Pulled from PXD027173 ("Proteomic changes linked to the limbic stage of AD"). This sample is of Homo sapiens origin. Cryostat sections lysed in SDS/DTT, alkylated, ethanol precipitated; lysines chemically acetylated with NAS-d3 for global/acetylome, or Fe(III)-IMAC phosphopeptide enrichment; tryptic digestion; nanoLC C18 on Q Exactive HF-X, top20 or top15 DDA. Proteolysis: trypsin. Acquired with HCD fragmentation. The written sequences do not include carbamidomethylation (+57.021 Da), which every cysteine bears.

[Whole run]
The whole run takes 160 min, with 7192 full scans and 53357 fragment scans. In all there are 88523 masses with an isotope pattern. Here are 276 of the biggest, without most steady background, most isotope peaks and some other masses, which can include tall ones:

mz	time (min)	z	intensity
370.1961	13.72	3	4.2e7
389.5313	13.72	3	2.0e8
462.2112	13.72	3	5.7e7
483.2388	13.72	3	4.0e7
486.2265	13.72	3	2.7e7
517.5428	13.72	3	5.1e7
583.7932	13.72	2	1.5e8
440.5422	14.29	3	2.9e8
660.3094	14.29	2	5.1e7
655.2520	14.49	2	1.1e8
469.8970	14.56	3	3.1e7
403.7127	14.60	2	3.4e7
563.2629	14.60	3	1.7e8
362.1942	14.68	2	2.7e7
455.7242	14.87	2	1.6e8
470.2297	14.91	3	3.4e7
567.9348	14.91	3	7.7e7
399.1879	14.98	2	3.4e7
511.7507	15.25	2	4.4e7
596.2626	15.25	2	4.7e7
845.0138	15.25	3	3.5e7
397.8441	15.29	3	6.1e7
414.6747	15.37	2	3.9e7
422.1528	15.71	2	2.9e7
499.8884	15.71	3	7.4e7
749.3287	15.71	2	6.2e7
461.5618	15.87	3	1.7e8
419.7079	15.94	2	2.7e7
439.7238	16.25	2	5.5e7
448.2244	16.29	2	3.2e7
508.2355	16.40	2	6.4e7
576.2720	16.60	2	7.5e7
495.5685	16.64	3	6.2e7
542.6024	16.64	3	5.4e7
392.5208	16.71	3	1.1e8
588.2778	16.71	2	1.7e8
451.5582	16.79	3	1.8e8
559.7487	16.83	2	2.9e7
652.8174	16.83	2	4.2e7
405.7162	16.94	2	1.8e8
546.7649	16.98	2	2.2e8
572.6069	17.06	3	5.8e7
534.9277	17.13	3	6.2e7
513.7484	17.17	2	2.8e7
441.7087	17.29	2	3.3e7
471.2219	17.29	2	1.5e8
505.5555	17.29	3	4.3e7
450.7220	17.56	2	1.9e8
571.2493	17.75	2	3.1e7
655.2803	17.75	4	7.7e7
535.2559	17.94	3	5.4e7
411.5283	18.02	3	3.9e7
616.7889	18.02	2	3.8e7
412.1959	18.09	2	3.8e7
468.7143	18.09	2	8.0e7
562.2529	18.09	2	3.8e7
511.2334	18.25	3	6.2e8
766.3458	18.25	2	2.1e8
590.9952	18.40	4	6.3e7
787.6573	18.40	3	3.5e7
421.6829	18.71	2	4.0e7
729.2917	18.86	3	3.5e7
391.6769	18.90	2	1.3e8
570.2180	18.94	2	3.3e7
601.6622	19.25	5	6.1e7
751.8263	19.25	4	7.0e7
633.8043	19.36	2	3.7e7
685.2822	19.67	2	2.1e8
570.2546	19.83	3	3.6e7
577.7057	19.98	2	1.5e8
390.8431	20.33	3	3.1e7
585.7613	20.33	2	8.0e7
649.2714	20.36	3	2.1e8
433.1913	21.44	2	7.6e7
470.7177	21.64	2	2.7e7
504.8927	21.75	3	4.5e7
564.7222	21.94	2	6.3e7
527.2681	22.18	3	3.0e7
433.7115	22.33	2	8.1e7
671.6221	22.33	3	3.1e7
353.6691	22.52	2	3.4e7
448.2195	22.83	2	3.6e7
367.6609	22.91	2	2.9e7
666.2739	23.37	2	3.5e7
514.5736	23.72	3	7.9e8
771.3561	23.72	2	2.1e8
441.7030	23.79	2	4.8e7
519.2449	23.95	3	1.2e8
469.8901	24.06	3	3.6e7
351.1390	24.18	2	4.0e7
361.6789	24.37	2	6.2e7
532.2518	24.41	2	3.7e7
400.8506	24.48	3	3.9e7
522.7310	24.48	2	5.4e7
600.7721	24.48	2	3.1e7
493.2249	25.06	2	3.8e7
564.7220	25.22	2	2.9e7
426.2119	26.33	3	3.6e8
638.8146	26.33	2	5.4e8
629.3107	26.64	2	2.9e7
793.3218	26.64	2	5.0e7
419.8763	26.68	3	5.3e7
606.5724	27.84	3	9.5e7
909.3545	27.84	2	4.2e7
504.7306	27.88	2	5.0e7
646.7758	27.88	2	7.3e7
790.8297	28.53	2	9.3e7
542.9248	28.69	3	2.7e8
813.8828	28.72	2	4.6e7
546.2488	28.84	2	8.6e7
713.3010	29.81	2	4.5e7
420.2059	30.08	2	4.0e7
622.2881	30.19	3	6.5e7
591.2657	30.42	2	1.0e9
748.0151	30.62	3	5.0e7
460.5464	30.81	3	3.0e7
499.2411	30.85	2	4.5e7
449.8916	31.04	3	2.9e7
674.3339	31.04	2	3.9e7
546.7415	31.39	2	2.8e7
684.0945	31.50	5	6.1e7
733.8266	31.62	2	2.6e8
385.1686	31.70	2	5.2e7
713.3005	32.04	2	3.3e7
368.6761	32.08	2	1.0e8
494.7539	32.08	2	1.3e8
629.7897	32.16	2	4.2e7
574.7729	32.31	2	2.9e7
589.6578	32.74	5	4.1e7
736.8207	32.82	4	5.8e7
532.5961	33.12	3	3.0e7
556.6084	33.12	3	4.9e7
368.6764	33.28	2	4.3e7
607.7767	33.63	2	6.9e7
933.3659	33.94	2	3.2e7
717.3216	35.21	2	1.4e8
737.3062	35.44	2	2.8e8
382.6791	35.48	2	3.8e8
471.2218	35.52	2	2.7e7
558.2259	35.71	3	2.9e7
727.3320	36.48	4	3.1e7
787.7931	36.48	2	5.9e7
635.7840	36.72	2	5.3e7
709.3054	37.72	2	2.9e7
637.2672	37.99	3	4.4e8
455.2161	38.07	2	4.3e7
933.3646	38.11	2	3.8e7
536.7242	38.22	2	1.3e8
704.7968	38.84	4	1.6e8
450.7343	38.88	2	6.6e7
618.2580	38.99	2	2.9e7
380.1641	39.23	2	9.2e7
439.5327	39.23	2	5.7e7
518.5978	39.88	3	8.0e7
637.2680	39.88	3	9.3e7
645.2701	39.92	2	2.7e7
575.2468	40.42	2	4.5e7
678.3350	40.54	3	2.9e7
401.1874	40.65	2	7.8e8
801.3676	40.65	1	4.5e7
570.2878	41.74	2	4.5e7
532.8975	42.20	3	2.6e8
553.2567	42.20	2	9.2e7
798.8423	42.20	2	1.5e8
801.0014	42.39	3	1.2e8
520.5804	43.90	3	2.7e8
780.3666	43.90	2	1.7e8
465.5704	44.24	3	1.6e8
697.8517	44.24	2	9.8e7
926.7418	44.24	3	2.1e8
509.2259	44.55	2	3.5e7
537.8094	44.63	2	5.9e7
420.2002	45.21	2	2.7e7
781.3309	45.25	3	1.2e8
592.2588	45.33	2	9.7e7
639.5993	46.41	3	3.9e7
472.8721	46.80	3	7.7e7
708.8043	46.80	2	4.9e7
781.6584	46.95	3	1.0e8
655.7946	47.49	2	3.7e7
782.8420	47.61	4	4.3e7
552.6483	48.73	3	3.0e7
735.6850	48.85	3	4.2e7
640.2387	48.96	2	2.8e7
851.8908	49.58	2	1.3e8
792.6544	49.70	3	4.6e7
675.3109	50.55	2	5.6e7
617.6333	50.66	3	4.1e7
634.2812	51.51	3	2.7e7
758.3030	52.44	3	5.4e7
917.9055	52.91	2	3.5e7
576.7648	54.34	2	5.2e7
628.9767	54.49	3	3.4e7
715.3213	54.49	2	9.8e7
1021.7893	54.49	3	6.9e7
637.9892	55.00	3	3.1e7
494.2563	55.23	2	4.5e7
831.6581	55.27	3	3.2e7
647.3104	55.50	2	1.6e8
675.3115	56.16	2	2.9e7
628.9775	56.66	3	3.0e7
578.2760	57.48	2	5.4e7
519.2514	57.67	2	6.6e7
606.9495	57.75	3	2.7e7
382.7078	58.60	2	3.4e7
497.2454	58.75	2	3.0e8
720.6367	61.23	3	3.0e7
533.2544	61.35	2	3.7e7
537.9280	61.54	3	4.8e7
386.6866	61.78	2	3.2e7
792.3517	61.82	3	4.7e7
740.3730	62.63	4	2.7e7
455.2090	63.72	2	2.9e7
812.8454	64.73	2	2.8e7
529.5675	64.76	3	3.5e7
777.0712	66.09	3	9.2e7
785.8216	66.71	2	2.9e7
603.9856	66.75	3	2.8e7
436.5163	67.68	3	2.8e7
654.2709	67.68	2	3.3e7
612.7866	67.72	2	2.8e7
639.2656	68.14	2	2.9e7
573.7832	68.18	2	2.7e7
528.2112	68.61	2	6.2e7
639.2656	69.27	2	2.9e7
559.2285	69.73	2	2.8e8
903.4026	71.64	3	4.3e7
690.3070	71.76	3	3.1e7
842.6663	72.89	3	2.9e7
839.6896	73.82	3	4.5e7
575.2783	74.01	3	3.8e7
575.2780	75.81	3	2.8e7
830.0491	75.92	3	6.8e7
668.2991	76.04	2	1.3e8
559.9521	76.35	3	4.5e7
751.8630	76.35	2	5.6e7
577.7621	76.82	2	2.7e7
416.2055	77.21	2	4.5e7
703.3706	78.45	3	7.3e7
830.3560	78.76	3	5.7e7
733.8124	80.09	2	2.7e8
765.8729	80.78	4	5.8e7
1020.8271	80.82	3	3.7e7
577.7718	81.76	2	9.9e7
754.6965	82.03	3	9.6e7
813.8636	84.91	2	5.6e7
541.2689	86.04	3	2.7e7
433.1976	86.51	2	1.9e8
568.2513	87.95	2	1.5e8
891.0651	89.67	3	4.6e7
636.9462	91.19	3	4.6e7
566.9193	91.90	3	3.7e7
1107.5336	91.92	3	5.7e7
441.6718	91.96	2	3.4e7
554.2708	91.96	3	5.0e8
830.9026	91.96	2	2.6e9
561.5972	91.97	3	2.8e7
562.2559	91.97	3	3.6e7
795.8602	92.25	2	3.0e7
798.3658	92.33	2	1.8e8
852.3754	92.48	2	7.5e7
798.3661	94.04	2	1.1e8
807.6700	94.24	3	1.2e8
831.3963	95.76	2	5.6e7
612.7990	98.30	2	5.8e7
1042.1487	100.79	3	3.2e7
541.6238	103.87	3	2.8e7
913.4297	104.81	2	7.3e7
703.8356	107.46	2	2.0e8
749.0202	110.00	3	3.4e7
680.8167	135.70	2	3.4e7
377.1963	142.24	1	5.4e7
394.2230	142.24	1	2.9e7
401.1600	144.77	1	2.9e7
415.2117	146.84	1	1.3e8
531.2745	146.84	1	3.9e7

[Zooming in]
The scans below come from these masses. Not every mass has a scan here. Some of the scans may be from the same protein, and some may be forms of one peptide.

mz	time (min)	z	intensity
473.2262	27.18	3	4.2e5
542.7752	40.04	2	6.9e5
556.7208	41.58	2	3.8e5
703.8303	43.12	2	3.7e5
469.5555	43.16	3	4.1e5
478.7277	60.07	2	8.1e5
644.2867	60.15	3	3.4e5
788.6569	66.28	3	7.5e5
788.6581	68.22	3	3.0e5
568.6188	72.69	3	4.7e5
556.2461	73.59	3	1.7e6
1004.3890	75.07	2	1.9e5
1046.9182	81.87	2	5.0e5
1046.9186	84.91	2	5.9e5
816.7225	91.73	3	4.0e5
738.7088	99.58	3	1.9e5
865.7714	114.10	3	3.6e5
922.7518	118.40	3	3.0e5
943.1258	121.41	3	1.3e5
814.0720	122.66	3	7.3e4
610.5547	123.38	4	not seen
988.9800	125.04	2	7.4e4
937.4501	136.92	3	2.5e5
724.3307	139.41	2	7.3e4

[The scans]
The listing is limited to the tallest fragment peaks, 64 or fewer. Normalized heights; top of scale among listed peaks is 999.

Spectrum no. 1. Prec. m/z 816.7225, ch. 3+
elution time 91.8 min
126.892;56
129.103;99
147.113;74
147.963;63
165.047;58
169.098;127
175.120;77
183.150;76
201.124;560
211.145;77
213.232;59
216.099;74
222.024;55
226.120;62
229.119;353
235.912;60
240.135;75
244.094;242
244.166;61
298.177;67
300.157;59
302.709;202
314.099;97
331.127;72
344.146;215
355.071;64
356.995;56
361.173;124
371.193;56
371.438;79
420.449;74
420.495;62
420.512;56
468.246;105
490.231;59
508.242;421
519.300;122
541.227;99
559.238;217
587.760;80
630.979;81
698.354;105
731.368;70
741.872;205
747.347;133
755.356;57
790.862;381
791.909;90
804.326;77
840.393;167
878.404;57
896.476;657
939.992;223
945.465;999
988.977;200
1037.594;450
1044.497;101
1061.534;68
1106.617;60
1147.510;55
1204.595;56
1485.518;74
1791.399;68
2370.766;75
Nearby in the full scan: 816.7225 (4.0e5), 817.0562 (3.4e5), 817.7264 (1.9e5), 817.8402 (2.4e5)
Matched peaks: 147.113 = y1 +K, 1037.594 = y9, 519.300 = y9^2+, 1204.595 = y10 +S[Phospho], 747.347 = y13^2+ +SSD, 790.862 = y14^2+ +S, 840.393 = y15^2+ +V, 945.465 = y17^2+ +PL, 988.977 = y18^2+ +S, 229.119 = b2 +DL, 344.146 = b3 +D, 559.238 = b5 +QS, 129.103 = y1-18, 1106.617 = y10-98, 698.354 = y13-98^2+, 741.872 = y14-98^2+, 896.476 = y17-98^2+, 939.992 = y18-98^2+, 1044.497 = y19-17^2+, 1061.534 = y20-98^2+, 541.227 = b5-18, 201.124 = a2, 169.098 = int(PA), 183.150 = int(PL-28), 211.145 = int(PL), 216.099 = int(QS), 226.120 = int(PQ), 244.094 = int(DQ), 298.177 = int(SPL), 331.127 = int(DQS), 361.173 = int(VSSS)
Best candidate: DLDQSPLVSSSDS[Phospho]PPRPQPAFK [strong, 85%]
Protein: Reticulon-4 (RTN4, Q9NQC3)

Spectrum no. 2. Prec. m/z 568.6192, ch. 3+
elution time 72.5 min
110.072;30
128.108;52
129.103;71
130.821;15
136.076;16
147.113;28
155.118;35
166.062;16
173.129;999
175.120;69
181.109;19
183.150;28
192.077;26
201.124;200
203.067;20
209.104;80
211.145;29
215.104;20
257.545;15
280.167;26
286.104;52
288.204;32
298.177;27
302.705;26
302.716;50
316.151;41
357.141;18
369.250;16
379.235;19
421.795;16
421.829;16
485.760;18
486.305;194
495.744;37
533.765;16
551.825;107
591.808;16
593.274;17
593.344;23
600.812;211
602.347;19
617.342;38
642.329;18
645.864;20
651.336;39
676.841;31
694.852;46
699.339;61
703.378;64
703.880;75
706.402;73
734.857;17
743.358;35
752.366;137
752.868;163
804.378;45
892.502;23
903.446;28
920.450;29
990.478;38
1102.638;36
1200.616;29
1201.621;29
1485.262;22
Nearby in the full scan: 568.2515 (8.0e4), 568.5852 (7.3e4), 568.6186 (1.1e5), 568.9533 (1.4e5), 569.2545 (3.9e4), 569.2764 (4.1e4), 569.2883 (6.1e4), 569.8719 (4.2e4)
Matched peaks: 175.120 = y1 +R, 288.204 = y2 +L, 486.305 = y4 +PT, 804.378 = y6 +HT[Phospho], 903.446 = y7 +V, 990.478 = y8 +S, 495.744 = y8^2+, 1200.616 = y10 +PL, 600.812 = y10^2+, 651.336 = y11^2+ +T, 694.852 = y12^2+ +S, 752.366 = y13^2+ +D, 201.124 = b2 +TV, 316.151 = b3 +D, 706.402 = y6-98, 892.502 = y8-98, 1102.638 = y10-98, 551.825 = y10-98^2+, 591.808 = y10-18^2+, 602.347 = y11-98^2+, 642.329 = y11-18^2+, 645.864 = y12-98^2+, 703.378 = y13-98^2+, 743.358 = y13-18^2+, 173.129 = a2, 183.150 = int(PL-28), 203.067 = int(DS), 211.145 = int(PL), 215.104 = int(VD), 280.167 = int(PLS-18), 298.177 = int(PLS), 110.072 = immonium H, 703.880 = y13-98^2+ iso1, 752.868 = y13^2+ iso1, 1201.621 = y10 iso1
Best candidate: TVDSTPLSVHT[Phospho]PTLR [very strong, 99%]
Protein: Serine/threonine-protein kinase MRCK alpha (CDC42BPA, Q5VT25)

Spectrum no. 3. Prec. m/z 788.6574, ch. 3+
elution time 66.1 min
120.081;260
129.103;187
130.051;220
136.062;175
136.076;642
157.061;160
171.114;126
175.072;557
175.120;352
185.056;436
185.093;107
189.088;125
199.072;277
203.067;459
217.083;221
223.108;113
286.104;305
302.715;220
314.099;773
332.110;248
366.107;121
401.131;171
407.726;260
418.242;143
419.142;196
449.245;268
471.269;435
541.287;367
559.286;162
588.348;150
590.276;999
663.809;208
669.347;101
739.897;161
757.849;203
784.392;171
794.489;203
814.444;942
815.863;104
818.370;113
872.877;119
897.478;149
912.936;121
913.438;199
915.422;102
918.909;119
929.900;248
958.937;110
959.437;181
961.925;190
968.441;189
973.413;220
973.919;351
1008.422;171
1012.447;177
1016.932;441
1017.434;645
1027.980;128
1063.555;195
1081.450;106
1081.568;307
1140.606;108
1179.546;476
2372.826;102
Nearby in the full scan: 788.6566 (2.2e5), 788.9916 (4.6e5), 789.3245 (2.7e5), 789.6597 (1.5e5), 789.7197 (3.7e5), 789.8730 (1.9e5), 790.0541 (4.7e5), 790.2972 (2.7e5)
Matched peaks: 175.120 = y1 +R, 418.242 = y3 +KD, 588.348 = y5 +GI, 814.444 = y7 +PE, 407.726 = y7^2+, 1179.546 = y10 +PST[Phospho], 590.276 = y10^2+, 663.809 = y11^2+ +F, 757.849 = y13^2+ +TS, 872.877 = y15^2+ +DD, 929.900 = y16^2+ +N, 973.413 = y17^2+ +S, 1016.932 = y18^2+ +S, 1081.450 = y19^2+ +E, 203.067 = b2 +DS, 332.110 = b3 +E, 419.142 = b4 +S, 897.478 = y8-98, 449.245 = y8-98^2+, 1081.568 = y10-98, 541.287 = y10-98^2+, 1008.422 = y18-17^2+, 185.056 = b2-18, 314.099 = b3-18, 401.131 = b4-18, 175.072 = a2, 171.114 = int(GI), 185.093 = int(PS), 189.088 = int(TS), 199.072 = int(SE-18), 217.083 = int(SE), 366.107 = int(PST[Phospho]), 120.081 = immonium F, 973.919 = y17^2+ iso1, 1017.434 = y18^2+ iso1
Best candidate: DSESSNDDTSFPST[Phospho]PEGIKDR [very strong, 98%]
Protein: Reticulon-4 (RTN4, Q9NQC3)

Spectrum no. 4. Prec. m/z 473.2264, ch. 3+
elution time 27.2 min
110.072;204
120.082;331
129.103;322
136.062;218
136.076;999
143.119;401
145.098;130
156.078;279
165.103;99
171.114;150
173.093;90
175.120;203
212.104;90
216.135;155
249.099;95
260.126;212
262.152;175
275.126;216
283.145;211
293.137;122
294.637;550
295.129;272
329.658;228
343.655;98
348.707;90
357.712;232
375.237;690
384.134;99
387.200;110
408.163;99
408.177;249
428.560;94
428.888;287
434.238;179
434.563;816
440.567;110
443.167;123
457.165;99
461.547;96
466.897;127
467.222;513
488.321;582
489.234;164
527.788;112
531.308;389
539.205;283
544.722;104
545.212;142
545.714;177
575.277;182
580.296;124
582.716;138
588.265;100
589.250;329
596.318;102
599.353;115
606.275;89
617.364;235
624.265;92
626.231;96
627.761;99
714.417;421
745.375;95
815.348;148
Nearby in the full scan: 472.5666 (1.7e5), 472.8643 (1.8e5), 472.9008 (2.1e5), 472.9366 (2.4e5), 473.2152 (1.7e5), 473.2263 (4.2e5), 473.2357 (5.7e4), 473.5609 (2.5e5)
Matched peaks: 175.120 = y1 +R, 262.152 = y2 +S, 375.237 = y3 +L, 488.321 = y4 +I, 617.364 = y5 +E, 714.417 = y6 +P, 357.712 = y6^2+, 599.353 = y5-18, 348.707 = y6-18^2+, 527.788 = y9-98^2+, 596.318 = y10-98^2+, 249.099 = b2-17, 260.126 = b4-18^2+, 606.275 = b5-98, 457.165 = b7-17^2+, 440.567 = prec-98^3+, 467.222 = prec-18^3+, 110.072 = immonium H
Best candidate: QHRDS[Phospho]PEILSR [very strong, 99%]
Protein: Alsin (ALS2, Q96Q42)

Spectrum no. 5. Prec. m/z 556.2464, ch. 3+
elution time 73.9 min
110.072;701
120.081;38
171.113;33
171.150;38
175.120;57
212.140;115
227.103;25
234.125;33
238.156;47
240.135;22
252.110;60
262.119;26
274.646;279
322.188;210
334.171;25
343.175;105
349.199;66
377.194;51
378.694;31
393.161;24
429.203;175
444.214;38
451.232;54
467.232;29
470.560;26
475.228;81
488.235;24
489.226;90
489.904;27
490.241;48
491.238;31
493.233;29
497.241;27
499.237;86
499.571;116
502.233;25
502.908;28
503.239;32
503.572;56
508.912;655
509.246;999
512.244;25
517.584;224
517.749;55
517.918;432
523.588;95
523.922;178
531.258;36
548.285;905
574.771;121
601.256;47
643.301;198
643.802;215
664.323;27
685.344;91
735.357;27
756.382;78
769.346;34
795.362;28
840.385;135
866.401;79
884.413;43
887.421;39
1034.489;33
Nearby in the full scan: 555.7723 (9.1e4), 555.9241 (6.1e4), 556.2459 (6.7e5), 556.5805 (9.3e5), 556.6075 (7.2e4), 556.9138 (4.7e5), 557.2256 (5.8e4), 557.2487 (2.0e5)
Matched peaks: 175.120 = y1 +R, 322.188 = y2 +F, 451.232 = y3 +E, 548.285 = y4 +P, 274.646 = y4^2+, 685.344 = y5 +H, 343.175 = y5^2+, 756.382 = y6 +A, 378.694 = y6^2+, 887.421 = y7 +M, 444.214 = y7^2+, 1034.489 = y8 +F, 517.749 = y8^2+, 574.771 = y9^2+ +N, 643.301 = y10^2+ +H, 429.203 = y10^3+, 531.258 = y4-17, 334.171 = y5-18^2+, 884.413 = b8-98, 523.588 = prec-98^3+, 227.103 = int(PE), 234.125 = int(NF-28), 252.110 = int(HN), 262.119 = int(NF), 393.161 = int(NFM), 110.072 = immonium H, 120.081 = immonium F, 523.922 = prec-98^3+ iso1, 643.802 = y10^2+ iso1
Best candidate: T[Phospho]SIHNFMAHPEFR [weak, 50%] or TS[Phospho]IHNFMAHPEFR [weak, 50%]
The peaks do not settle the modification site.
Protein: Plasma membrane calcium-transporting ATPase 2 (ATP2B2, Q01814)

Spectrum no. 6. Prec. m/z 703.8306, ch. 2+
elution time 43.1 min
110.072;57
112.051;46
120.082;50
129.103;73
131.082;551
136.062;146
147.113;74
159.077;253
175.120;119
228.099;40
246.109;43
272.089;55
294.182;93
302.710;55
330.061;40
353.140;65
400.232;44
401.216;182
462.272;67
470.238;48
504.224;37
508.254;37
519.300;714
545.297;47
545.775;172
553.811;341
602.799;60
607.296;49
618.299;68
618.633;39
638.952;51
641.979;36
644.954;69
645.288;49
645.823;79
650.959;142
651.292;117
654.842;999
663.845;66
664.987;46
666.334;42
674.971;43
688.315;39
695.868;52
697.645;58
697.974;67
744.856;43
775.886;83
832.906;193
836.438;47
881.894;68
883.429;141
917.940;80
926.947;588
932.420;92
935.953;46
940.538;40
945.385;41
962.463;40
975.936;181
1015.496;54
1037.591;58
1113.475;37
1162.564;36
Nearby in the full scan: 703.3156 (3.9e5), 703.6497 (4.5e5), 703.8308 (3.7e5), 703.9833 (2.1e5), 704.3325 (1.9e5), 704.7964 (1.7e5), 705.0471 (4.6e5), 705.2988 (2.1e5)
Against scan 1, this peptide measures about 1041.50 Da lighter. The peaks in common include scan 1's y1, y9 and y9^2+.
Matched peaks: 147.113 = y1 +K, 294.182 = y2 +F, 462.272 = y4 +PA, 940.538 = y8, 1037.591 = y9 +P, 519.300 = y9^2+, 602.799 = y10^2+ +S[Phospho], 945.385 = b8, 1113.475 = b10 +PA, 129.103 = y1-18, 553.811 = y10-98^2+, 272.089 = b3-98, 1015.496 = b10-98, 508.254 = b10-98^2+, 1162.564 = b11-98, 654.842 = prec-98^2+, 120.082 = immonium F
Best candidate: SDS[Phospho]PPRPQPAFK [very strong, 99%]
Protein: Reticulon-4 (RTN4, Q9NQC3)

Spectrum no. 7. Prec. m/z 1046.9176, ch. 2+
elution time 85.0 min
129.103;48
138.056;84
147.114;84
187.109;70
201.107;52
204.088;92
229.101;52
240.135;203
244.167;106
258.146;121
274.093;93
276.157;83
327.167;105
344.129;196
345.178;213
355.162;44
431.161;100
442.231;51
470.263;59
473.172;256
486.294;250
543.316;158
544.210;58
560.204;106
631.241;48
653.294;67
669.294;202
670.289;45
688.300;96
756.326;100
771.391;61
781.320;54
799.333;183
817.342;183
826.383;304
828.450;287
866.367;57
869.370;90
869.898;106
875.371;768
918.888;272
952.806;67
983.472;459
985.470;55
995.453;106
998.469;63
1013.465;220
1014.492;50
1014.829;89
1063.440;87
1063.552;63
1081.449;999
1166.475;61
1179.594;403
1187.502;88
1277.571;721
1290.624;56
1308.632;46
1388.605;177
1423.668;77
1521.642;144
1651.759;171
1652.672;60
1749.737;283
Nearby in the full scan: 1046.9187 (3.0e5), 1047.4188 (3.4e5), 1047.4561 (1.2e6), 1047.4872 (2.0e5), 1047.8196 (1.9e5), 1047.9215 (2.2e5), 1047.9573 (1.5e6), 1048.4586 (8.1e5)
Matched peaks: 147.114 = y1 +K, 543.316 = y5, 828.450 = y8 +PST, 129.103 = y1-18
Best candidate: DSESSNDDTS[Phospho]FPSTPEGIK [very weak, 20%] or DSES[Phospho]SNDDTSFPSTPEGIK [very weak, 15%] or DSESSNDDT[Phospho]SFPSTPEGIK [very weak, 10%] or DSESS[Phospho]NDDTSFPSTPEGIK [very weak, 10%]
The peaks do not settle the modification site.
Protein: Reticulon-4 (RTN4, Q9NQC3), if the peptide is right

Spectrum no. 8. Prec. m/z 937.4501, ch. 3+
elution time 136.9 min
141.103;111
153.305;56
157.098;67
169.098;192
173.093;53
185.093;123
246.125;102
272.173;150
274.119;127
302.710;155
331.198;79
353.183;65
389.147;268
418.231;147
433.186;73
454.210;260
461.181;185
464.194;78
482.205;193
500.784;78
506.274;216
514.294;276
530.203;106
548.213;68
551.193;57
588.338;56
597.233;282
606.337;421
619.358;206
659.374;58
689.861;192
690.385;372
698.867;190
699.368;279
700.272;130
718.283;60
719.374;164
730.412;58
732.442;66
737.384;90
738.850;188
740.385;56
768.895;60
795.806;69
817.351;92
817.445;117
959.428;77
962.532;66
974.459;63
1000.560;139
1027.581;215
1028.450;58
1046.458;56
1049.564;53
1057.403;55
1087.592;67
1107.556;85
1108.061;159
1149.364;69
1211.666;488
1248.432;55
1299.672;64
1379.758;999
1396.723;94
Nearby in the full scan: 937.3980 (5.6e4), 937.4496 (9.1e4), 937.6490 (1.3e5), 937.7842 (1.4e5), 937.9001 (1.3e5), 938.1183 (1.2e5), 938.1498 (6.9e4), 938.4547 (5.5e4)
Matched peaks: 331.198 = y3 +PSK, 418.231 = y4 +S, 588.338 = y6 +AV, 659.374 = y7 +A, 730.412 = y8 +A, 817.445 = y9 +S, 1027.581 = y11 +PL, 514.294 = y11^2+, 1211.666 = y13 +PS, 606.337 = y13^2+, 1379.758 = y15 +PA, 690.385 = y15^2+, 1107.556 = y23^2+, 482.205 = b4, 597.233 = b5 +D, 1057.403 = b9, 157.098 = y3-18^2+, 464.194 = b4-18, 959.428 = b9-98, 1046.458 = b10-98, 454.210 = a4, 141.103 = int(PA-28), 169.098 = int(PA), 185.093 = int(PS), 246.125 = int(SW-28), 274.119 = int(SW), 353.183 = int(PAPS), 389.147 = int(SWD), 461.181 = int(PS[Phospho]PV), 548.213 = int(PS[Phospho]PVS), 1108.061 = y23^2+ iso1
Best candidate: [Gln->pyro-Glu]-QPSWDPS[Phospho]PVSSTVPAPSPLSAAAVSPSK [strong, 85%]
Protein: Reticulon-4 (RTN4, Q9NQC3)

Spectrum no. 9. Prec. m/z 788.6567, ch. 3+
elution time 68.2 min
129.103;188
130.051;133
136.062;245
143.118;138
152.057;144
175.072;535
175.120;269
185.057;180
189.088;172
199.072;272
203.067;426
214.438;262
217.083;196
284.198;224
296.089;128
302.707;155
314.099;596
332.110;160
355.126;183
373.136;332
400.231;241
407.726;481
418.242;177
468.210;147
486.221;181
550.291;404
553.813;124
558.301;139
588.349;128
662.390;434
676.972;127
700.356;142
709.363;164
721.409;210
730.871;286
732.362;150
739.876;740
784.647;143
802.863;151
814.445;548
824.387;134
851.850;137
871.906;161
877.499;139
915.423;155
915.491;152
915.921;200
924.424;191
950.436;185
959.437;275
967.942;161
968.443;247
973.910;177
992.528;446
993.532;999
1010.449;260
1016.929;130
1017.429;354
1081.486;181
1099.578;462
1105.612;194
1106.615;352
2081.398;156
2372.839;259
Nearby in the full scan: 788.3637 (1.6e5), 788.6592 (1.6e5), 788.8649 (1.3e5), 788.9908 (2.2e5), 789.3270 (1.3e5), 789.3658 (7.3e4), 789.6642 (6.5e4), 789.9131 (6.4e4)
Matched peaks: 175.120 = y1 +R, 418.242 = y3 +KD, 588.349 = y5 +GI, 814.445 = y7 +PE, 407.726 = y7^2+, 915.491 = y8 +T, 1099.578 = y10 +PS, 550.291 = y10^2+, 1016.929 = y18^2+, 203.067 = b2 +DS, 332.110 = b3 +E, 400.231 = y3-18, 924.424 = y17-98^2+, 967.942 = y18-98^2+, 185.057 = b2-18, 314.099 = b3-18, 175.072 = a2, 968.443 = y18-98^2+ iso1
Best candidate: DSESSNDDTS[Phospho]FPSTPEGIKDR [weak, 45%] or DSESSNDDT[Phospho]SFPSTPEGIKDR [very weak, 25%] or DSESS[Phospho]NDDTSFPSTPEGIKDR [very weak, 15%]
The peaks do not settle the modification site.
Protein: Reticulon-4 (RTN4, Q9NQC3)

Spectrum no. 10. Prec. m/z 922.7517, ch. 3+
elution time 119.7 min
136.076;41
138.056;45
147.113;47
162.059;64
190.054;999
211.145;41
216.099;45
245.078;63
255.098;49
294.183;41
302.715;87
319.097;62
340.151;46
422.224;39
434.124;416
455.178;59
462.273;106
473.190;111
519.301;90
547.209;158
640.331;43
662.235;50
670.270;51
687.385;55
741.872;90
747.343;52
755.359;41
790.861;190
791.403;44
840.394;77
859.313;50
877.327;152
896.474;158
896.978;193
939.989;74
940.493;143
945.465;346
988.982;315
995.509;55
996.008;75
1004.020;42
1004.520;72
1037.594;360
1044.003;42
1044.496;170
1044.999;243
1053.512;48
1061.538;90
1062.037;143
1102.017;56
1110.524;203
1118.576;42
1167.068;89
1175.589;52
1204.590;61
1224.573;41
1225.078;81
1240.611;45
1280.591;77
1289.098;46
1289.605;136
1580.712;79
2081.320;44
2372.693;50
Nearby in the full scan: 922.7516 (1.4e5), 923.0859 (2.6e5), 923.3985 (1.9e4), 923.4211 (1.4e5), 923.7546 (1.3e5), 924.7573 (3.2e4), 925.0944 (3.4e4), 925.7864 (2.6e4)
Compared with scan 1, this peptide measures about 318.09 Da heavier. Shared peaks include that scan's y9, y9^2+, y10, y13^2+, y14^2+, y15^2+, y17^2+ and y18^2+. Shifted by that mass: that scan's b2 to 547.209 (b4 here), b3 to 662.235 (b5 here), b5 to 877.327 (b7 here).
Matched peaks: 147.113 = y1 +K, 294.183 = y2 +F, 462.273 = y4 +PA, 687.385 = y6 +PQ, 1037.594 = y9 +PPR, 519.301 = y9^2+, 1204.590 = y10 +S[Phospho], 747.343 = y13^2+ +SSD, 1580.712 = y14 +S, 790.861 = y14^2+, 840.394 = y15^2+ +V, 945.465 = y17^2+ +PL, 988.982 = y18^2+ +S, 1110.524 = y20^2+ +DQ, 1167.068 = y21^2+ +L, 1224.573 = y22^2+ +D, 1289.098 = y23^2+ +E, 190.054 = b1 +[Acetyl]-M[Oxidation], 319.097 = b2 +E, 434.124 = b3 +D, 547.209 = b4 +L, 662.235 = b5 +D, 877.327 = b7 +QS, 741.872 = y14-98^2+, 791.403 = y15-98^2+, 896.474 = y17-98^2+, 939.989 = y18-98^2+, 1004.020 = y19-98^2+, 1044.003 = y19-18^2+, 1044.496 = y19-17^2+, 1061.538 = y20-98^2+, 1102.017 = y20-17^2+, 1175.589 = y22-98^2+, 1280.591 = y23-17^2+, 255.098 = b2-64, 859.313 = b7-18, 162.059 = a1, 211.145 = int(PL), 216.099 = int(QS), 245.078 = int(ED), 473.190 = int(EDLD), 896.978 = y17-98^2+ iso1, 940.493 = y18-98^2+ iso1, 1004.520 = y19-98^2+ iso1, 1044.999 = y19-17^2+ iso1, 1062.037 = y20-98^2+ iso1, 1225.078 = y22^2+ iso1, 1289.605 = y23^2+ iso1
Best candidate: [Acetyl]-M[Oxidation]EDLDQSPLVSSSDS[Phospho]PPRPQPAFK [strong, 95%]
Protein: Reticulon-4 (RTN4, Q9NQC3)

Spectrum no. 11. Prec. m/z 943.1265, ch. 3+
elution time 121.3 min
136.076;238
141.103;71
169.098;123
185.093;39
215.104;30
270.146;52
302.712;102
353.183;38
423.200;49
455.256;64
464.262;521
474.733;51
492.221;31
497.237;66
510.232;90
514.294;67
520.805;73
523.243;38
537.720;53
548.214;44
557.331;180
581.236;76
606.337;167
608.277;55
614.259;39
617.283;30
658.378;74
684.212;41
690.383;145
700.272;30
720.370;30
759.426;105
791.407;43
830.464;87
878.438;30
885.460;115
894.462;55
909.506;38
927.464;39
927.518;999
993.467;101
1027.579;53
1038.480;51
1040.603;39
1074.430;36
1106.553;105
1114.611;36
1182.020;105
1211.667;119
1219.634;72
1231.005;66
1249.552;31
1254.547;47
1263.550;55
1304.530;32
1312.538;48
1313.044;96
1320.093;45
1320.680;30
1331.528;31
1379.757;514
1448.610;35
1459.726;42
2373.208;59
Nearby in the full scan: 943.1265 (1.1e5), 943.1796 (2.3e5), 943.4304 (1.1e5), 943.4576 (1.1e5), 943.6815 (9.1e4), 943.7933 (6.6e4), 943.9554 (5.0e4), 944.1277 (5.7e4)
Against scan 8, this peptide measures about 17.03 Da heavier. Recurring here: that scan's y11, y11^2+, y13, y13^2+, y15 and y15^2+. Shifted by that mass: that scan's b5 to 614.259, b9 to 1074.430.
Matched peaks: 1027.579 = y11, 514.294 = y11^2+, 1114.611 = y12 +S, 1211.667 = y13 +P, 606.337 = y13^2+, 1379.757 = y15 +PA, 690.383 = y15^2+, 614.259 = b5, 1074.430 = b9, 1448.610 = b13, 1331.528 = b12-18, 353.183 = int(PAPS), 548.214 = int(PS[Phospho]PVS)
Best candidate: QPSWDPS[Phospho]PVSSTVPAPSPLSAAAVSPSK [weak, 60%]
Protein: Reticulon-4 (RTN4, Q9NQC3), if the peptide is right

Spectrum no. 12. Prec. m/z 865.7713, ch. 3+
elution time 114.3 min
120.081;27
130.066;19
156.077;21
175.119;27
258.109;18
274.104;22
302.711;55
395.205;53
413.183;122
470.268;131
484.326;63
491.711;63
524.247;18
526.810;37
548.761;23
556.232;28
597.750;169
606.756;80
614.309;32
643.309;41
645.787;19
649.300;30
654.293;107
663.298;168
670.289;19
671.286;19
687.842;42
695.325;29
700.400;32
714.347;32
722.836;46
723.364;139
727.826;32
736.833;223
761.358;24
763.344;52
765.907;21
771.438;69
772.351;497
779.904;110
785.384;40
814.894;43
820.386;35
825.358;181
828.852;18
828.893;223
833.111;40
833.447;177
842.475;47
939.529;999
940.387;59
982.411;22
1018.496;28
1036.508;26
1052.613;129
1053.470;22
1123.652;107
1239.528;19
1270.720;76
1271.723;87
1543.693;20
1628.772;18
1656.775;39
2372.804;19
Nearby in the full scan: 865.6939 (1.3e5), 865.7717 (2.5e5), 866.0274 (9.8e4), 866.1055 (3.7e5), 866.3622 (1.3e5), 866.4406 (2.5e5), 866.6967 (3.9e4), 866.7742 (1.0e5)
Matched peaks: 175.119 = y1 +R, 484.326 = y4 +PVI, 700.400 = y6 +SE, 771.438 = y7 +A, 842.475 = y8 +A, 939.529 = y9 +P, 470.268 = y9^2+, 1052.613 = y10 +L, 526.810 = y10^2+, 1123.652 = y11 +A, 1270.720 = y12 +F, 982.411 = b9, 491.711 = b9^2+, 556.232 = b10^2+ +E, 606.756 = b11^2+ +T, 663.298 = b12^2+ +L, 736.833 = b13^2+ +F, 1543.693 = b14 +A, 772.351 = b14^2+, 1656.775 = b15 +L, 828.893 = b15^2+, 597.750 = b11-18^2+, 614.309 = b12-98^2+, 654.293 = b12-18^2+, 687.842 = b13-98^2+, 727.826 = b13-18^2+, 723.364 = b14-98^2+, 763.344 = b14-18^2+, 779.904 = b15-98^2+, 820.386 = b15-17^2+, 833.111 = prec-98^3+, 120.081 = immonium F, 1271.723 = y12 iso1
Best candidate: RRGS[Phospho]SGSVDETLFALPAASEPVIR [very weak, 35%] or RRGSS[Phospho]GSVDETLFALPAASEPVIR [very weak, 35%] or RRGSSGS[Phospho]VDETLFALPAASEPVIR [very weak, 25%]
The peaks do not settle the modification site.
Protein: Reticulon-4 (RTN4, Q9NQC3)

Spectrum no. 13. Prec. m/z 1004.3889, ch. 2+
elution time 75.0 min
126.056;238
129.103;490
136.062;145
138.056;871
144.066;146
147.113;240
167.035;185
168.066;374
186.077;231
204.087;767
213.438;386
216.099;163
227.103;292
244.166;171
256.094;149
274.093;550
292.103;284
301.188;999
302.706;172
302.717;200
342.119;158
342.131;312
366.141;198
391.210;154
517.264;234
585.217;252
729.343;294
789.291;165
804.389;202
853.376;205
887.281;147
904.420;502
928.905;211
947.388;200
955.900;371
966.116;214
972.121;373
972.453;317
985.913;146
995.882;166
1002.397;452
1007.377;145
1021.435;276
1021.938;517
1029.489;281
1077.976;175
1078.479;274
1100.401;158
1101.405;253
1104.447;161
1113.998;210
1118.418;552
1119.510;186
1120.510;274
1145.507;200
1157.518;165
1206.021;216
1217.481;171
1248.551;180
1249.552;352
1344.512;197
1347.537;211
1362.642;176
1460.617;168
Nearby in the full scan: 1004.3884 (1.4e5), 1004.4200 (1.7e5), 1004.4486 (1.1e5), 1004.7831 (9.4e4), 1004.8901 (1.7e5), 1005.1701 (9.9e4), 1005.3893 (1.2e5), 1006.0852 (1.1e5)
Matched peaks: 342.119 = y2 +S[Phospho]R, 1002.397 = y8, 1217.481 = y10 +NT, 391.210 = y3-98, 904.420 = y8-98, 1119.510 = y10-98, 1248.551 = y11-98, 995.882 = prec-17^2+
Best candidate: TDDGCLENTPDTAEFS[Phospho]R [strong, 90%]
Protein: Isoform 2 of Neuroendocrine protein 7B2 (SCG5, P05408-2)

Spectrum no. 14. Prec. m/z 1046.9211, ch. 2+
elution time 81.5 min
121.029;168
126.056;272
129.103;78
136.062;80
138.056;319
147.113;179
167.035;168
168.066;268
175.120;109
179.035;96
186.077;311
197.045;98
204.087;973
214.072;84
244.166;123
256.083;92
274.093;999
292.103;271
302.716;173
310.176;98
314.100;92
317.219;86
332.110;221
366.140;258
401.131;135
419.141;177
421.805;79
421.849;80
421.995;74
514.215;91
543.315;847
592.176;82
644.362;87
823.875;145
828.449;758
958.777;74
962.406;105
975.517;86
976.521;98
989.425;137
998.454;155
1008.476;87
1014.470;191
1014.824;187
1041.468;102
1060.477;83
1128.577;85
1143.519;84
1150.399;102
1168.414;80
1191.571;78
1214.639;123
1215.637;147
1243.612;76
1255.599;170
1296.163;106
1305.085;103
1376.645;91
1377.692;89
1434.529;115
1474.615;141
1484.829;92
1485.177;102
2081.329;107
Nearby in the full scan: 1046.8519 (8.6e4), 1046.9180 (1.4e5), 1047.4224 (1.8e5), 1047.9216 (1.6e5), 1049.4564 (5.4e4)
Matched peaks: 147.113 = y1 +K, 317.219 = y3 +GI, 543.315 = y5 +PE, 644.362 = y6 +T, 828.449 = y8 +PS, 975.517 = y9 +F, 332.110 = b3 +DSE, 419.141 = b4 +S, 129.103 = y1-18, 314.100 = b3-18, 401.131 = b4-18, 976.521 = y9 iso1
Best candidate: DSESSNDDTS[Phospho]FPSTPEGIK [weak, 40%] or DSESSNDDT[Phospho]SFPSTPEGIK [very weak, 35%] or DSESS[Phospho]NDDTSFPSTPEGIK [very weak, 10%]
The peaks do not settle the modification site.
Protein: Reticulon-4 (RTN4, Q9NQC3)

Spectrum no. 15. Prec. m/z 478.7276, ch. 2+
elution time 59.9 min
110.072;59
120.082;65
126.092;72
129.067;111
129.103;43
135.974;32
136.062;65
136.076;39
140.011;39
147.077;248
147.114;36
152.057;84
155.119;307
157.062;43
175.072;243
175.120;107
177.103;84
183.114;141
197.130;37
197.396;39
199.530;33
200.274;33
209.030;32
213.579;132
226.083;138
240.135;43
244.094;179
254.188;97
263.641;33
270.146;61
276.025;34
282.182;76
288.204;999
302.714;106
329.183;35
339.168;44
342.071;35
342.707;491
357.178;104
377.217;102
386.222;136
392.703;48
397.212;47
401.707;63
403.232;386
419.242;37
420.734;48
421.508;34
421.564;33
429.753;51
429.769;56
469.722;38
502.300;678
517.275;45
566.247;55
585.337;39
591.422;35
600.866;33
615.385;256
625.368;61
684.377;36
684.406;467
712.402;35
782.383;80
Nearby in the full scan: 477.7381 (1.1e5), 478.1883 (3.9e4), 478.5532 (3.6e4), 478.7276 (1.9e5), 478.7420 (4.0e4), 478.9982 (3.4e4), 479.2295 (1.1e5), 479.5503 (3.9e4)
Matched peaks: 175.120 = y1 +R, 288.204 = y2 +I, 403.232 = y3 +D, 502.300 = y4 +V, 615.385 = y5 +L, 782.383 = y6 +S[Phospho], 175.072 = b2 +SS, 342.071 = b3 +S[Phospho], 684.406 = y6-98, 342.707 = y6-98^2+, 386.222 = y7-98^2+, 157.062 = b2-18, 244.094 = b3-98, 357.178 = b4-98, 147.077 = a2, 469.722 = prec-18^2+
Best candidate: SSS[Phospho]LVDIR [very strong, 99%]
Protein: Alsin (ALS2, Q96Q42)

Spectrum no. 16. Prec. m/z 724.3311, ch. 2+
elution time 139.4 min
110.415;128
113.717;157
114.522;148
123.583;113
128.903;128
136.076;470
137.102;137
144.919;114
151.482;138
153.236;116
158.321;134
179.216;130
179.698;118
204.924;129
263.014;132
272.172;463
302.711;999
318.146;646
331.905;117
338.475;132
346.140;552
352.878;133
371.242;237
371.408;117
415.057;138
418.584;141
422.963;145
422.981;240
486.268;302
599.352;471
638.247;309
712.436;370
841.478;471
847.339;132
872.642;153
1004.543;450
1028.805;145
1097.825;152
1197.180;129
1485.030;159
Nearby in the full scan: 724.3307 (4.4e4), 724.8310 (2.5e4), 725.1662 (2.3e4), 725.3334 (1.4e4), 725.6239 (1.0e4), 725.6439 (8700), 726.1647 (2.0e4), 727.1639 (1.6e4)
Matched peaks: 272.172 = y2 +PR, 371.242 = y3 +V, 486.268 = y4 +D, 599.352 = y5 +L, 712.436 = y6 +I, 841.478 = y7 +E, 1004.543 = y8 +Y, 346.140 = b3-98, 638.247 = b5-98, 136.076 = immonium Y
Best candidate: [Acetyl]-AS[Phospho]YYEILDVPR [very strong, 99%]
Protein: DnaJ homolog subfamily B member 2 (DNAJB2, P25686)

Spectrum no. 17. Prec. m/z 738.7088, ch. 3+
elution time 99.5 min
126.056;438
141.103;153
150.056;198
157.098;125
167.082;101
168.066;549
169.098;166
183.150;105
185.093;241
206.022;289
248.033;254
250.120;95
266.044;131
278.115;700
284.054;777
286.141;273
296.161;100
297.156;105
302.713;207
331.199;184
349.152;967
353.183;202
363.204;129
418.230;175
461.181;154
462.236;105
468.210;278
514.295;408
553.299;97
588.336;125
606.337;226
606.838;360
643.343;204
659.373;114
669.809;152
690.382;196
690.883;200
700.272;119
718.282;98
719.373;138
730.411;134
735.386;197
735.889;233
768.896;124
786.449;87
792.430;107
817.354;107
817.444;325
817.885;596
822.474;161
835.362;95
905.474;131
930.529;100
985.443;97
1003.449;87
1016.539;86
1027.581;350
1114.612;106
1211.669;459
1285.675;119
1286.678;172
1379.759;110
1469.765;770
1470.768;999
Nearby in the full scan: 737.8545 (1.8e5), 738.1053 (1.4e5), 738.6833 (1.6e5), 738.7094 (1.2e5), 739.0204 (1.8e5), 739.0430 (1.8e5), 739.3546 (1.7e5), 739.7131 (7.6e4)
Relative to scan 8, the neutral mass is about 596.22 Da lighter. Recurring here: scan 8's y8, y9, y11, y11^2+, y13, y13^2+, y15 and y15^2+. Moved by the same mass: scan 8's b9 to 461.181 (b4 here).
Matched peaks: 331.199 = y3 +PSK, 418.230 = y4 +S, 588.336 = y6 +AV, 659.373 = y7 +A, 730.411 = y8 +A, 817.444 = y9 +S, 930.529 = y10 +L, 1027.581 = y11 +P, 514.295 = y11^2+, 1114.612 = y12 +S, 1211.669 = y13 +P, 606.337 = y13^2+, 1379.759 = y15 +PA, 690.382 = y15^2+, 461.181 = b4, 835.362 = b8, 1003.449 = b10 +PA, 157.098 = y3-18^2+, 167.082 = b2-98, 363.204 = b4-98, 718.282 = b7-18, 817.354 = b8-18, 905.474 = b10-98, 985.443 = b10-18, 353.183 = int(PAPS), 553.299 = int(PSPLSA), 690.883 = y15^2+ iso1
Best candidate: PS[Phospho]PVSSTVPAPSPLSAAAVSPSK [strong, 85%] or PSPVS[Phospho]STVPAPSPLSAAAVSPSK [very weak, 5%]
The peaks do not settle the modification site.
Protein: Reticulon-4 (RTN4, Q9NQC3)

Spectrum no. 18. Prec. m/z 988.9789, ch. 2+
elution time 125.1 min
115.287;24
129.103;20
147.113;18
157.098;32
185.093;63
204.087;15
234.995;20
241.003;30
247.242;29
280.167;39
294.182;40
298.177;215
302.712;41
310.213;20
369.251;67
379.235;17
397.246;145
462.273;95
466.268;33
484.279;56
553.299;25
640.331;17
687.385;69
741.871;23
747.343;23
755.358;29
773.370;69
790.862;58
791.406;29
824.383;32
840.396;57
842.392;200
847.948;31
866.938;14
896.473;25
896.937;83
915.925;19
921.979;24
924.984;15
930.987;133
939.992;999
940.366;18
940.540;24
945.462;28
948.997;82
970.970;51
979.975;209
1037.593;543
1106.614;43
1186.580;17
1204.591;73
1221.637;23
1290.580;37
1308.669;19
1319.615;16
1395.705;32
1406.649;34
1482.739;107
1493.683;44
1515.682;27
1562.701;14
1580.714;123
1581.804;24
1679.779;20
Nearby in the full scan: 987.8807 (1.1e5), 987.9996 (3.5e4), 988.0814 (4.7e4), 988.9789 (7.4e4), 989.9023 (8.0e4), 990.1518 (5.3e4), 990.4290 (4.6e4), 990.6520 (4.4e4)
Against scan 1, this peptide measures about 471.20 Da lighter. Shared peaks include scan 1's y1, y9, y10, y13^2+, y14^2+, y15^2+ and y17^2+.
Matched peaks: 147.113 = y1 +K, 294.182 = y2 +F, 462.273 = y4 +PA, 687.385 = y6 +PQ, 940.540 = y8 +PR, 1037.593 = y9 +P, 1204.591 = y10 +S[Phospho], 1319.615 = y11 +D, 1406.649 = y12 +S, 1493.683 = y13 +S, 747.343 = y13^2+, 1580.714 = y14 +S, 790.862 = y14^2+, 1679.779 = y15 +V, 840.396 = y15^2+, 896.937 = y16^2+ +L, 945.462 = y17^2+ +P, 185.093 = b2 +SP, 298.177 = b3 +L, 397.246 = b4 +V, 484.279 = b5 +S, 773.370 = b8 +SSD, 940.366 = b9 +S[Phospho], 1290.580 = b12 +PPR, 1515.682 = b14 +PQ, 842.392 = b16^2+ +PA, 915.925 = b17^2+ +F, 129.103 = y1-18, 1106.614 = y10-98, 1186.580 = y10-18, 1221.637 = y11-98, 1308.669 = y12-98, 1395.705 = y13-98, 1482.739 = y14-98, 1562.701 = y14-18, 741.871 = y14-98^2+, 1581.804 = y15-98, 791.406 = y15-98^2+, 847.948 = y16-98^2+, 896.473 = y17-98^2+, 280.167 = b3-18, 379.235 = b4-18, 466.268 = b5-18, 553.299 = b6-18, 640.331 = b7-18, 755.358 = b8-18, 866.938 = b17-98^2+, 157.098 = a2, 369.251 = a4, 939.992 = prec-98^2+, 979.975 = prec-18^2+, 310.213 = int(PLV)
Best candidate: SPLVSSSDS[Phospho]PPRPQPAFK [very strong, 99%]
Protein: Reticulon-4 (RTN4, Q9NQC3)

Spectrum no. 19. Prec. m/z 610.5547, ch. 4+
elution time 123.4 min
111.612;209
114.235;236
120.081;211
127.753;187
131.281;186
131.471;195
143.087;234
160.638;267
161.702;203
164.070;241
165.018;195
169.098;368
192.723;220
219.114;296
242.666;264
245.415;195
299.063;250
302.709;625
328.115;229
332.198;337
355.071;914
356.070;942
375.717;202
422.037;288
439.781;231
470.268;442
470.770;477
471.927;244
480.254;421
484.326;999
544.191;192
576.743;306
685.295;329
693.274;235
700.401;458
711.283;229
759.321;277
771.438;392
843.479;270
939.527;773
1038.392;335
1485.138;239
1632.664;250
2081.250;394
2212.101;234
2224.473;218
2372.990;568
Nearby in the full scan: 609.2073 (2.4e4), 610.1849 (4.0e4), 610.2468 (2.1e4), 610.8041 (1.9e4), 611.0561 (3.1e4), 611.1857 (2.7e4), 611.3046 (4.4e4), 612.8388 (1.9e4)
Matched peaks: 484.326 = y4, 242.666 = y4^2+, 700.401 = y6 +SE, 771.438 = y7 +A, 939.527 = y9 +PA, 470.268 = y9^2+, 711.283 = b7, 693.274 = b7-18, 1038.392 = b10-18, 685.295 = b13-18^2+, 332.198 = int(LFA), 120.081 = immonium F, 470.770 = y9^2+ iso1
Best candidate: RGSS[Phospho]GSVDETLFALPAASEPVIR [very weak, 25%] or RGS[Phospho]SGSVDETLFALPAASEPVIR [very weak, 25%] or RGSSGS[Phospho]VDETLFALPAASEPVIR [very weak, 5%]
The peaks do not settle the modification site.
Protein: Reticulon-4 (RTN4, Q9NQC3), if the peptide is right

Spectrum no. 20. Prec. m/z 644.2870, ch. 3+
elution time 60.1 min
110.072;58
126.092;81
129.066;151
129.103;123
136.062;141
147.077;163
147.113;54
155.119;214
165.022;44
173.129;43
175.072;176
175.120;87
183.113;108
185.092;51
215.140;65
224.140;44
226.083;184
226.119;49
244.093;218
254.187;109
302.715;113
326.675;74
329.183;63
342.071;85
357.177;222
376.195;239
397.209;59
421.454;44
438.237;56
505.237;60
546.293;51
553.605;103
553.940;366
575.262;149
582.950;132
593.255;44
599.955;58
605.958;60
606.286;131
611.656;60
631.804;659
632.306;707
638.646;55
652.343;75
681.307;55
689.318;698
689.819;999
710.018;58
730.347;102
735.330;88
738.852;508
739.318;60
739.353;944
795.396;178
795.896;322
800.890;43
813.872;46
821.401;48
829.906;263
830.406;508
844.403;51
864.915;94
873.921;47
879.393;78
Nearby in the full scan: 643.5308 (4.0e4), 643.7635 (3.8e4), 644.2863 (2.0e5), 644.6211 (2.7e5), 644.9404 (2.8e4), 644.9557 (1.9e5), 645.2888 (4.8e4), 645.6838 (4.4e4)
Relative to scan 15, this peptide measures about 974.40 Da heavier. Shared peaks include that scan's b2, b3 and y1.
Matched peaks: 175.120 = y1 +R, 376.195 = y4 +GGS, 505.237 = y5 +E, 606.286 = y6 +T, 735.330 = y7 +E, 575.262 = y10^2+ +REE, 631.804 = y11^2+ +I, 689.318 = y12^2+ +D, 738.852 = y13^2+ +V, 795.396 = y14^2+ +L, 175.072 = b2 +SS, 342.071 = b3 +S[Phospho], 829.906 = y15-98^2+, 244.093 = b3-98, 357.177 = b4-98, 147.077 = a2, 632.306 = y11^2+ iso1, 689.819 = y12^2+ iso1, 795.896 = y14^2+ iso1, 830.406 = y15-98^2+ iso1
Best candidate: SSS[Phospho]LVDIREEETEGGSR [very strong, 98%]
Protein: Alsin (ALS2, Q96Q42)

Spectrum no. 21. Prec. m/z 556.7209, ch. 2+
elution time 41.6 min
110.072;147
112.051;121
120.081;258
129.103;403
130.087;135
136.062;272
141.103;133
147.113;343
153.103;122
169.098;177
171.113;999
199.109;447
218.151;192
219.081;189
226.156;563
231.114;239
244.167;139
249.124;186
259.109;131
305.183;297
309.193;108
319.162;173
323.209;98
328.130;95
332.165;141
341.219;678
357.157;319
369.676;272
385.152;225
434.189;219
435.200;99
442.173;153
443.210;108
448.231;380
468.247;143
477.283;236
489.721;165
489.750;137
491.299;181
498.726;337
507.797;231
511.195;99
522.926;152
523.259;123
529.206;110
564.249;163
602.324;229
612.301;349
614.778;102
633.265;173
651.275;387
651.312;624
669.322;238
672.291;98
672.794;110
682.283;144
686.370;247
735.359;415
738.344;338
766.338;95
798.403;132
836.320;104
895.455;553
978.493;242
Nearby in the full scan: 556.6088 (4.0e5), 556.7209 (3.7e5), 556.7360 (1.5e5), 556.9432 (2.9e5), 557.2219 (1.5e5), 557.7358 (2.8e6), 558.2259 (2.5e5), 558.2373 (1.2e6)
Matched peaks: 147.113 = y1 +K, 218.151 = y2 +A, 305.183 = y3 +S, 468.247 = y4 +Y, 612.301 = y6 +GS, 669.322 = y7 +G, 836.320 = y8 +S[Phospho], 129.103 = y1-18, 130.087 = y1-17, 651.312 = y7-18, 738.344 = y8-98, 369.676 = y8-98^2+, 443.210 = y9-98^2+, 259.109 = b2-18, 249.124 = a2, 120.081 = immonium F
Best candidate: EFS[Phospho]GGSYSAK [very strong, 99%]
Protein: Serine/threonine-protein kinase MRCK alpha (CDC42BPA, Q5VT25)

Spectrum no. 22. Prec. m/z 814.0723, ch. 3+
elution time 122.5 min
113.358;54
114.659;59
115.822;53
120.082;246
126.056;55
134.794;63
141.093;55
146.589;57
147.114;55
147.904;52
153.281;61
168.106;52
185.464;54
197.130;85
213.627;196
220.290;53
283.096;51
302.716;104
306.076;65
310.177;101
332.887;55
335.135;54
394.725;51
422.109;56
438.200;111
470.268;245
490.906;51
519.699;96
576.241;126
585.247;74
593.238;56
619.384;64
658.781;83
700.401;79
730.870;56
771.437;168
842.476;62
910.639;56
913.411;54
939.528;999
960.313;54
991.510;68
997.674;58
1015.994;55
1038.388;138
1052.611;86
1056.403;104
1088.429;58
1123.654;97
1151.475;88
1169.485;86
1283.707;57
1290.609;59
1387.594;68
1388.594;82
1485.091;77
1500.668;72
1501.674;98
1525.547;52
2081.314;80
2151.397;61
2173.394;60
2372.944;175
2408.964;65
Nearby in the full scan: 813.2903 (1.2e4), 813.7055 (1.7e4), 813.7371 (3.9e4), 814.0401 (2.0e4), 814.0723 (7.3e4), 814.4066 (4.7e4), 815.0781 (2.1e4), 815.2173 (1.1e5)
Matched peaks: 700.401 = y6, 771.437 = y7 +A, 842.476 = y8 +A, 939.528 = y9 +P, 470.268 = y9^2+, 1052.611 = y10 +L, 1123.654 = y11 +A, 1056.403 = b10, 1169.485 = b11 +L, 585.247 = b11^2+, 658.781 = b12^2+ +F, 1387.594 = b13 +A, 1500.668 = b14 +L, 1038.388 = b10-18, 519.699 = b10-18^2+, 1151.475 = b11-18, 576.241 = b11-18^2+, 197.130 = int(PV), 120.082 = immonium F, 1388.594 = b13 iso1, 1501.674 = b14 iso1
Best candidate: RGSSGS[Phospho]VDETLFALPAASEPVIR via the M+1 peak [very weak, 30%] or RGSS[Phospho]GSVDETLFALPAASEPVIR via the M+1 peak [very weak, 30%] or RGS[Phospho]SGSVDETLFALPAASEPVIR via the M+1 peak [very weak, 25%]
The peaks do not settle the modification site.
Protein: Reticulon-4 (RTN4, Q9NQC3)

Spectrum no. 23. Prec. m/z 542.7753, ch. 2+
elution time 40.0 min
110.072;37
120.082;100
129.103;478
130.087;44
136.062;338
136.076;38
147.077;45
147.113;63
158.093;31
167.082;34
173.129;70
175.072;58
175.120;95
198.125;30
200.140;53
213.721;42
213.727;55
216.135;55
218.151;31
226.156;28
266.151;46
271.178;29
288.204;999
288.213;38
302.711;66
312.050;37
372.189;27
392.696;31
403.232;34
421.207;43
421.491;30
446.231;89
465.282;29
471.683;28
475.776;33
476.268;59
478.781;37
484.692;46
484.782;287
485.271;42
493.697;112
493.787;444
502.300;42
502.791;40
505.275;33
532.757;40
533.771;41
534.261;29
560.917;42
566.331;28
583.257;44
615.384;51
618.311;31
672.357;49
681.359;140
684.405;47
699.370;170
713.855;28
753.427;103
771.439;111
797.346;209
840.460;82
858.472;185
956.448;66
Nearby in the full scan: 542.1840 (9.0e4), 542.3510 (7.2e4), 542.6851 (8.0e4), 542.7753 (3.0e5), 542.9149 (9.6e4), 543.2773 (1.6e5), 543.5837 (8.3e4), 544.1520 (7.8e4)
Relative to scan 15, this peptide measures about 128.10 Da heavier. Recurring here: that scan's y1, y2, y3, y4 and y5.
Matched peaks: 175.120 = y1 +R, 288.204 = y2 +I, 403.232 = y3 +D, 502.300 = y4 +V, 615.384 = y5 +L, 956.448 = y8 +SSS[Phospho], 216.135 = b2 +KS, 797.346 = b7, 158.093 = y1-17, 271.178 = y2-17, 684.405 = y6-98, 771.439 = y7-98, 858.472 = y8-98, 198.125 = b2-18, 372.189 = b4-98, 485.271 = b5-98, 699.370 = b7-98, 493.787 = prec-98^2+, 533.771 = prec-18^2+, 534.261 = prec-17^2+, 147.077 = int(SS-28), 175.072 = int(SS)
Best candidate: KSSS[Phospho]LVDIR [strong, 85%] or KSS[Phospho]SLVDIR [very weak, 10%]
The peaks do not settle the modification site.
Protein: Alsin (ALS2, Q96Q42)

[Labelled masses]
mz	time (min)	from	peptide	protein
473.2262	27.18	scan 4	QHRDS[Phospho]PEILSR	ALS2
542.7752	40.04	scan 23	KSSS[Phospho]LVDIR (site uncertain)	ALS2
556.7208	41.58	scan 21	EFS[Phospho]GGSYSAK	CDC42BPA
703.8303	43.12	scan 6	SDS[Phospho]PPRPQPAFK	RTN4
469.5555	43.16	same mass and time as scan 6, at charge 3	SDS[Phospho]PPRPQPAFK	RTN4
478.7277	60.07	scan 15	SSS[Phospho]LVDIR	ALS2
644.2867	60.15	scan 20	SSS[Phospho]LVDIREEETEGGSR	ALS2
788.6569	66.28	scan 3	DSESSNDDTSFPST[Phospho]PEGIKDR	RTN4
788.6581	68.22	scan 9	DSESSNDDTS[Phospho]FPSTPEGIKDR (site uncertain)	RTN4
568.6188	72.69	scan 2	TVDSTPLSVHT[Phospho]PTLR	CDC42BPA
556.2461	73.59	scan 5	T[Phospho]SIHNFMAHPEFR (site uncertain)	ATP2B2
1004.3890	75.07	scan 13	TDDGCLENTPDTAEFS[Phospho]R	SCG5
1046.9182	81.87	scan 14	DSESSNDDTS[Phospho]FPSTPEGIK (site uncertain)	RTN4
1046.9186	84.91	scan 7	DSESSNDDTS[Phospho]FPSTPEGIK (only a guess)	RTN4, if the peptide is right
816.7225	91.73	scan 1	DLDQSPLVSSSDS[Phospho]PPRPQPAFK	RTN4
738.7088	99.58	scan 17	PS[Phospho]PVSSTVPAPSPLSAAAVSPSK (site uncertain)	RTN4
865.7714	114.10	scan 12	RRGS[Phospho]SGSVDETLFALPAASEPVIR (site uncertain)	RTN4
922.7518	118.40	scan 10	[Acetyl]-M[Oxidation]EDLDQSPLVSSSDS[Phospho]PPRPQPAFK	RTN4
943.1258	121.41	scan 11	QPSWDPS[Phospho]PVSSTVPAPSPLSAAAVSPSK (uncertain)	RTN4, if the peptide is right
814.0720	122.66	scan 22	RGSSGS[Phospho]VDETLFALPAASEPVIR via the M+1 peak (site uncertain)	RTN4
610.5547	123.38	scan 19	RGSS[Phospho]GSVDETLFALPAASEPVIR (only a guess)	RTN4, if the peptide is right
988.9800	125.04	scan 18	SPLVSSSDS[Phospho]PPRPQPAFK	RTN4
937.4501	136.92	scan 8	[Gln->pyro-Glu]-QPSWDPS[Phospho]PVSSTVPAPSPLSAAAVSPSK	RTN4
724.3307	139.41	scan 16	[Acetyl]-AS[Phospho]YYEILDVPR	DNAJB2

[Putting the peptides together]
- Scans 1, 3, 6, 8, 9, 10, 12, 14, 17, 18 and 22: 10 peptides of Reticulon-4 (RTN4, Q9NQC3). These scans cover residues 1-24, 105-132, 178-201 and 437-457 of its 1192 residues. Scans 7, 11 and 19 may belong here too.
- Scans 2 and 21: 2 peptides of Serine/threonine-protein kinase MRCK alpha (CDC42BPA, Q5VT25). These scans cover residues 982-996 and 1649-1658 of its 1732 residues.
- Scans 4, 15, 20 and 23: 4 peptides of Alsin (ALS2, Q96Q42). These scans cover residues 463-480 and 1331-1341 of its 1657 residues.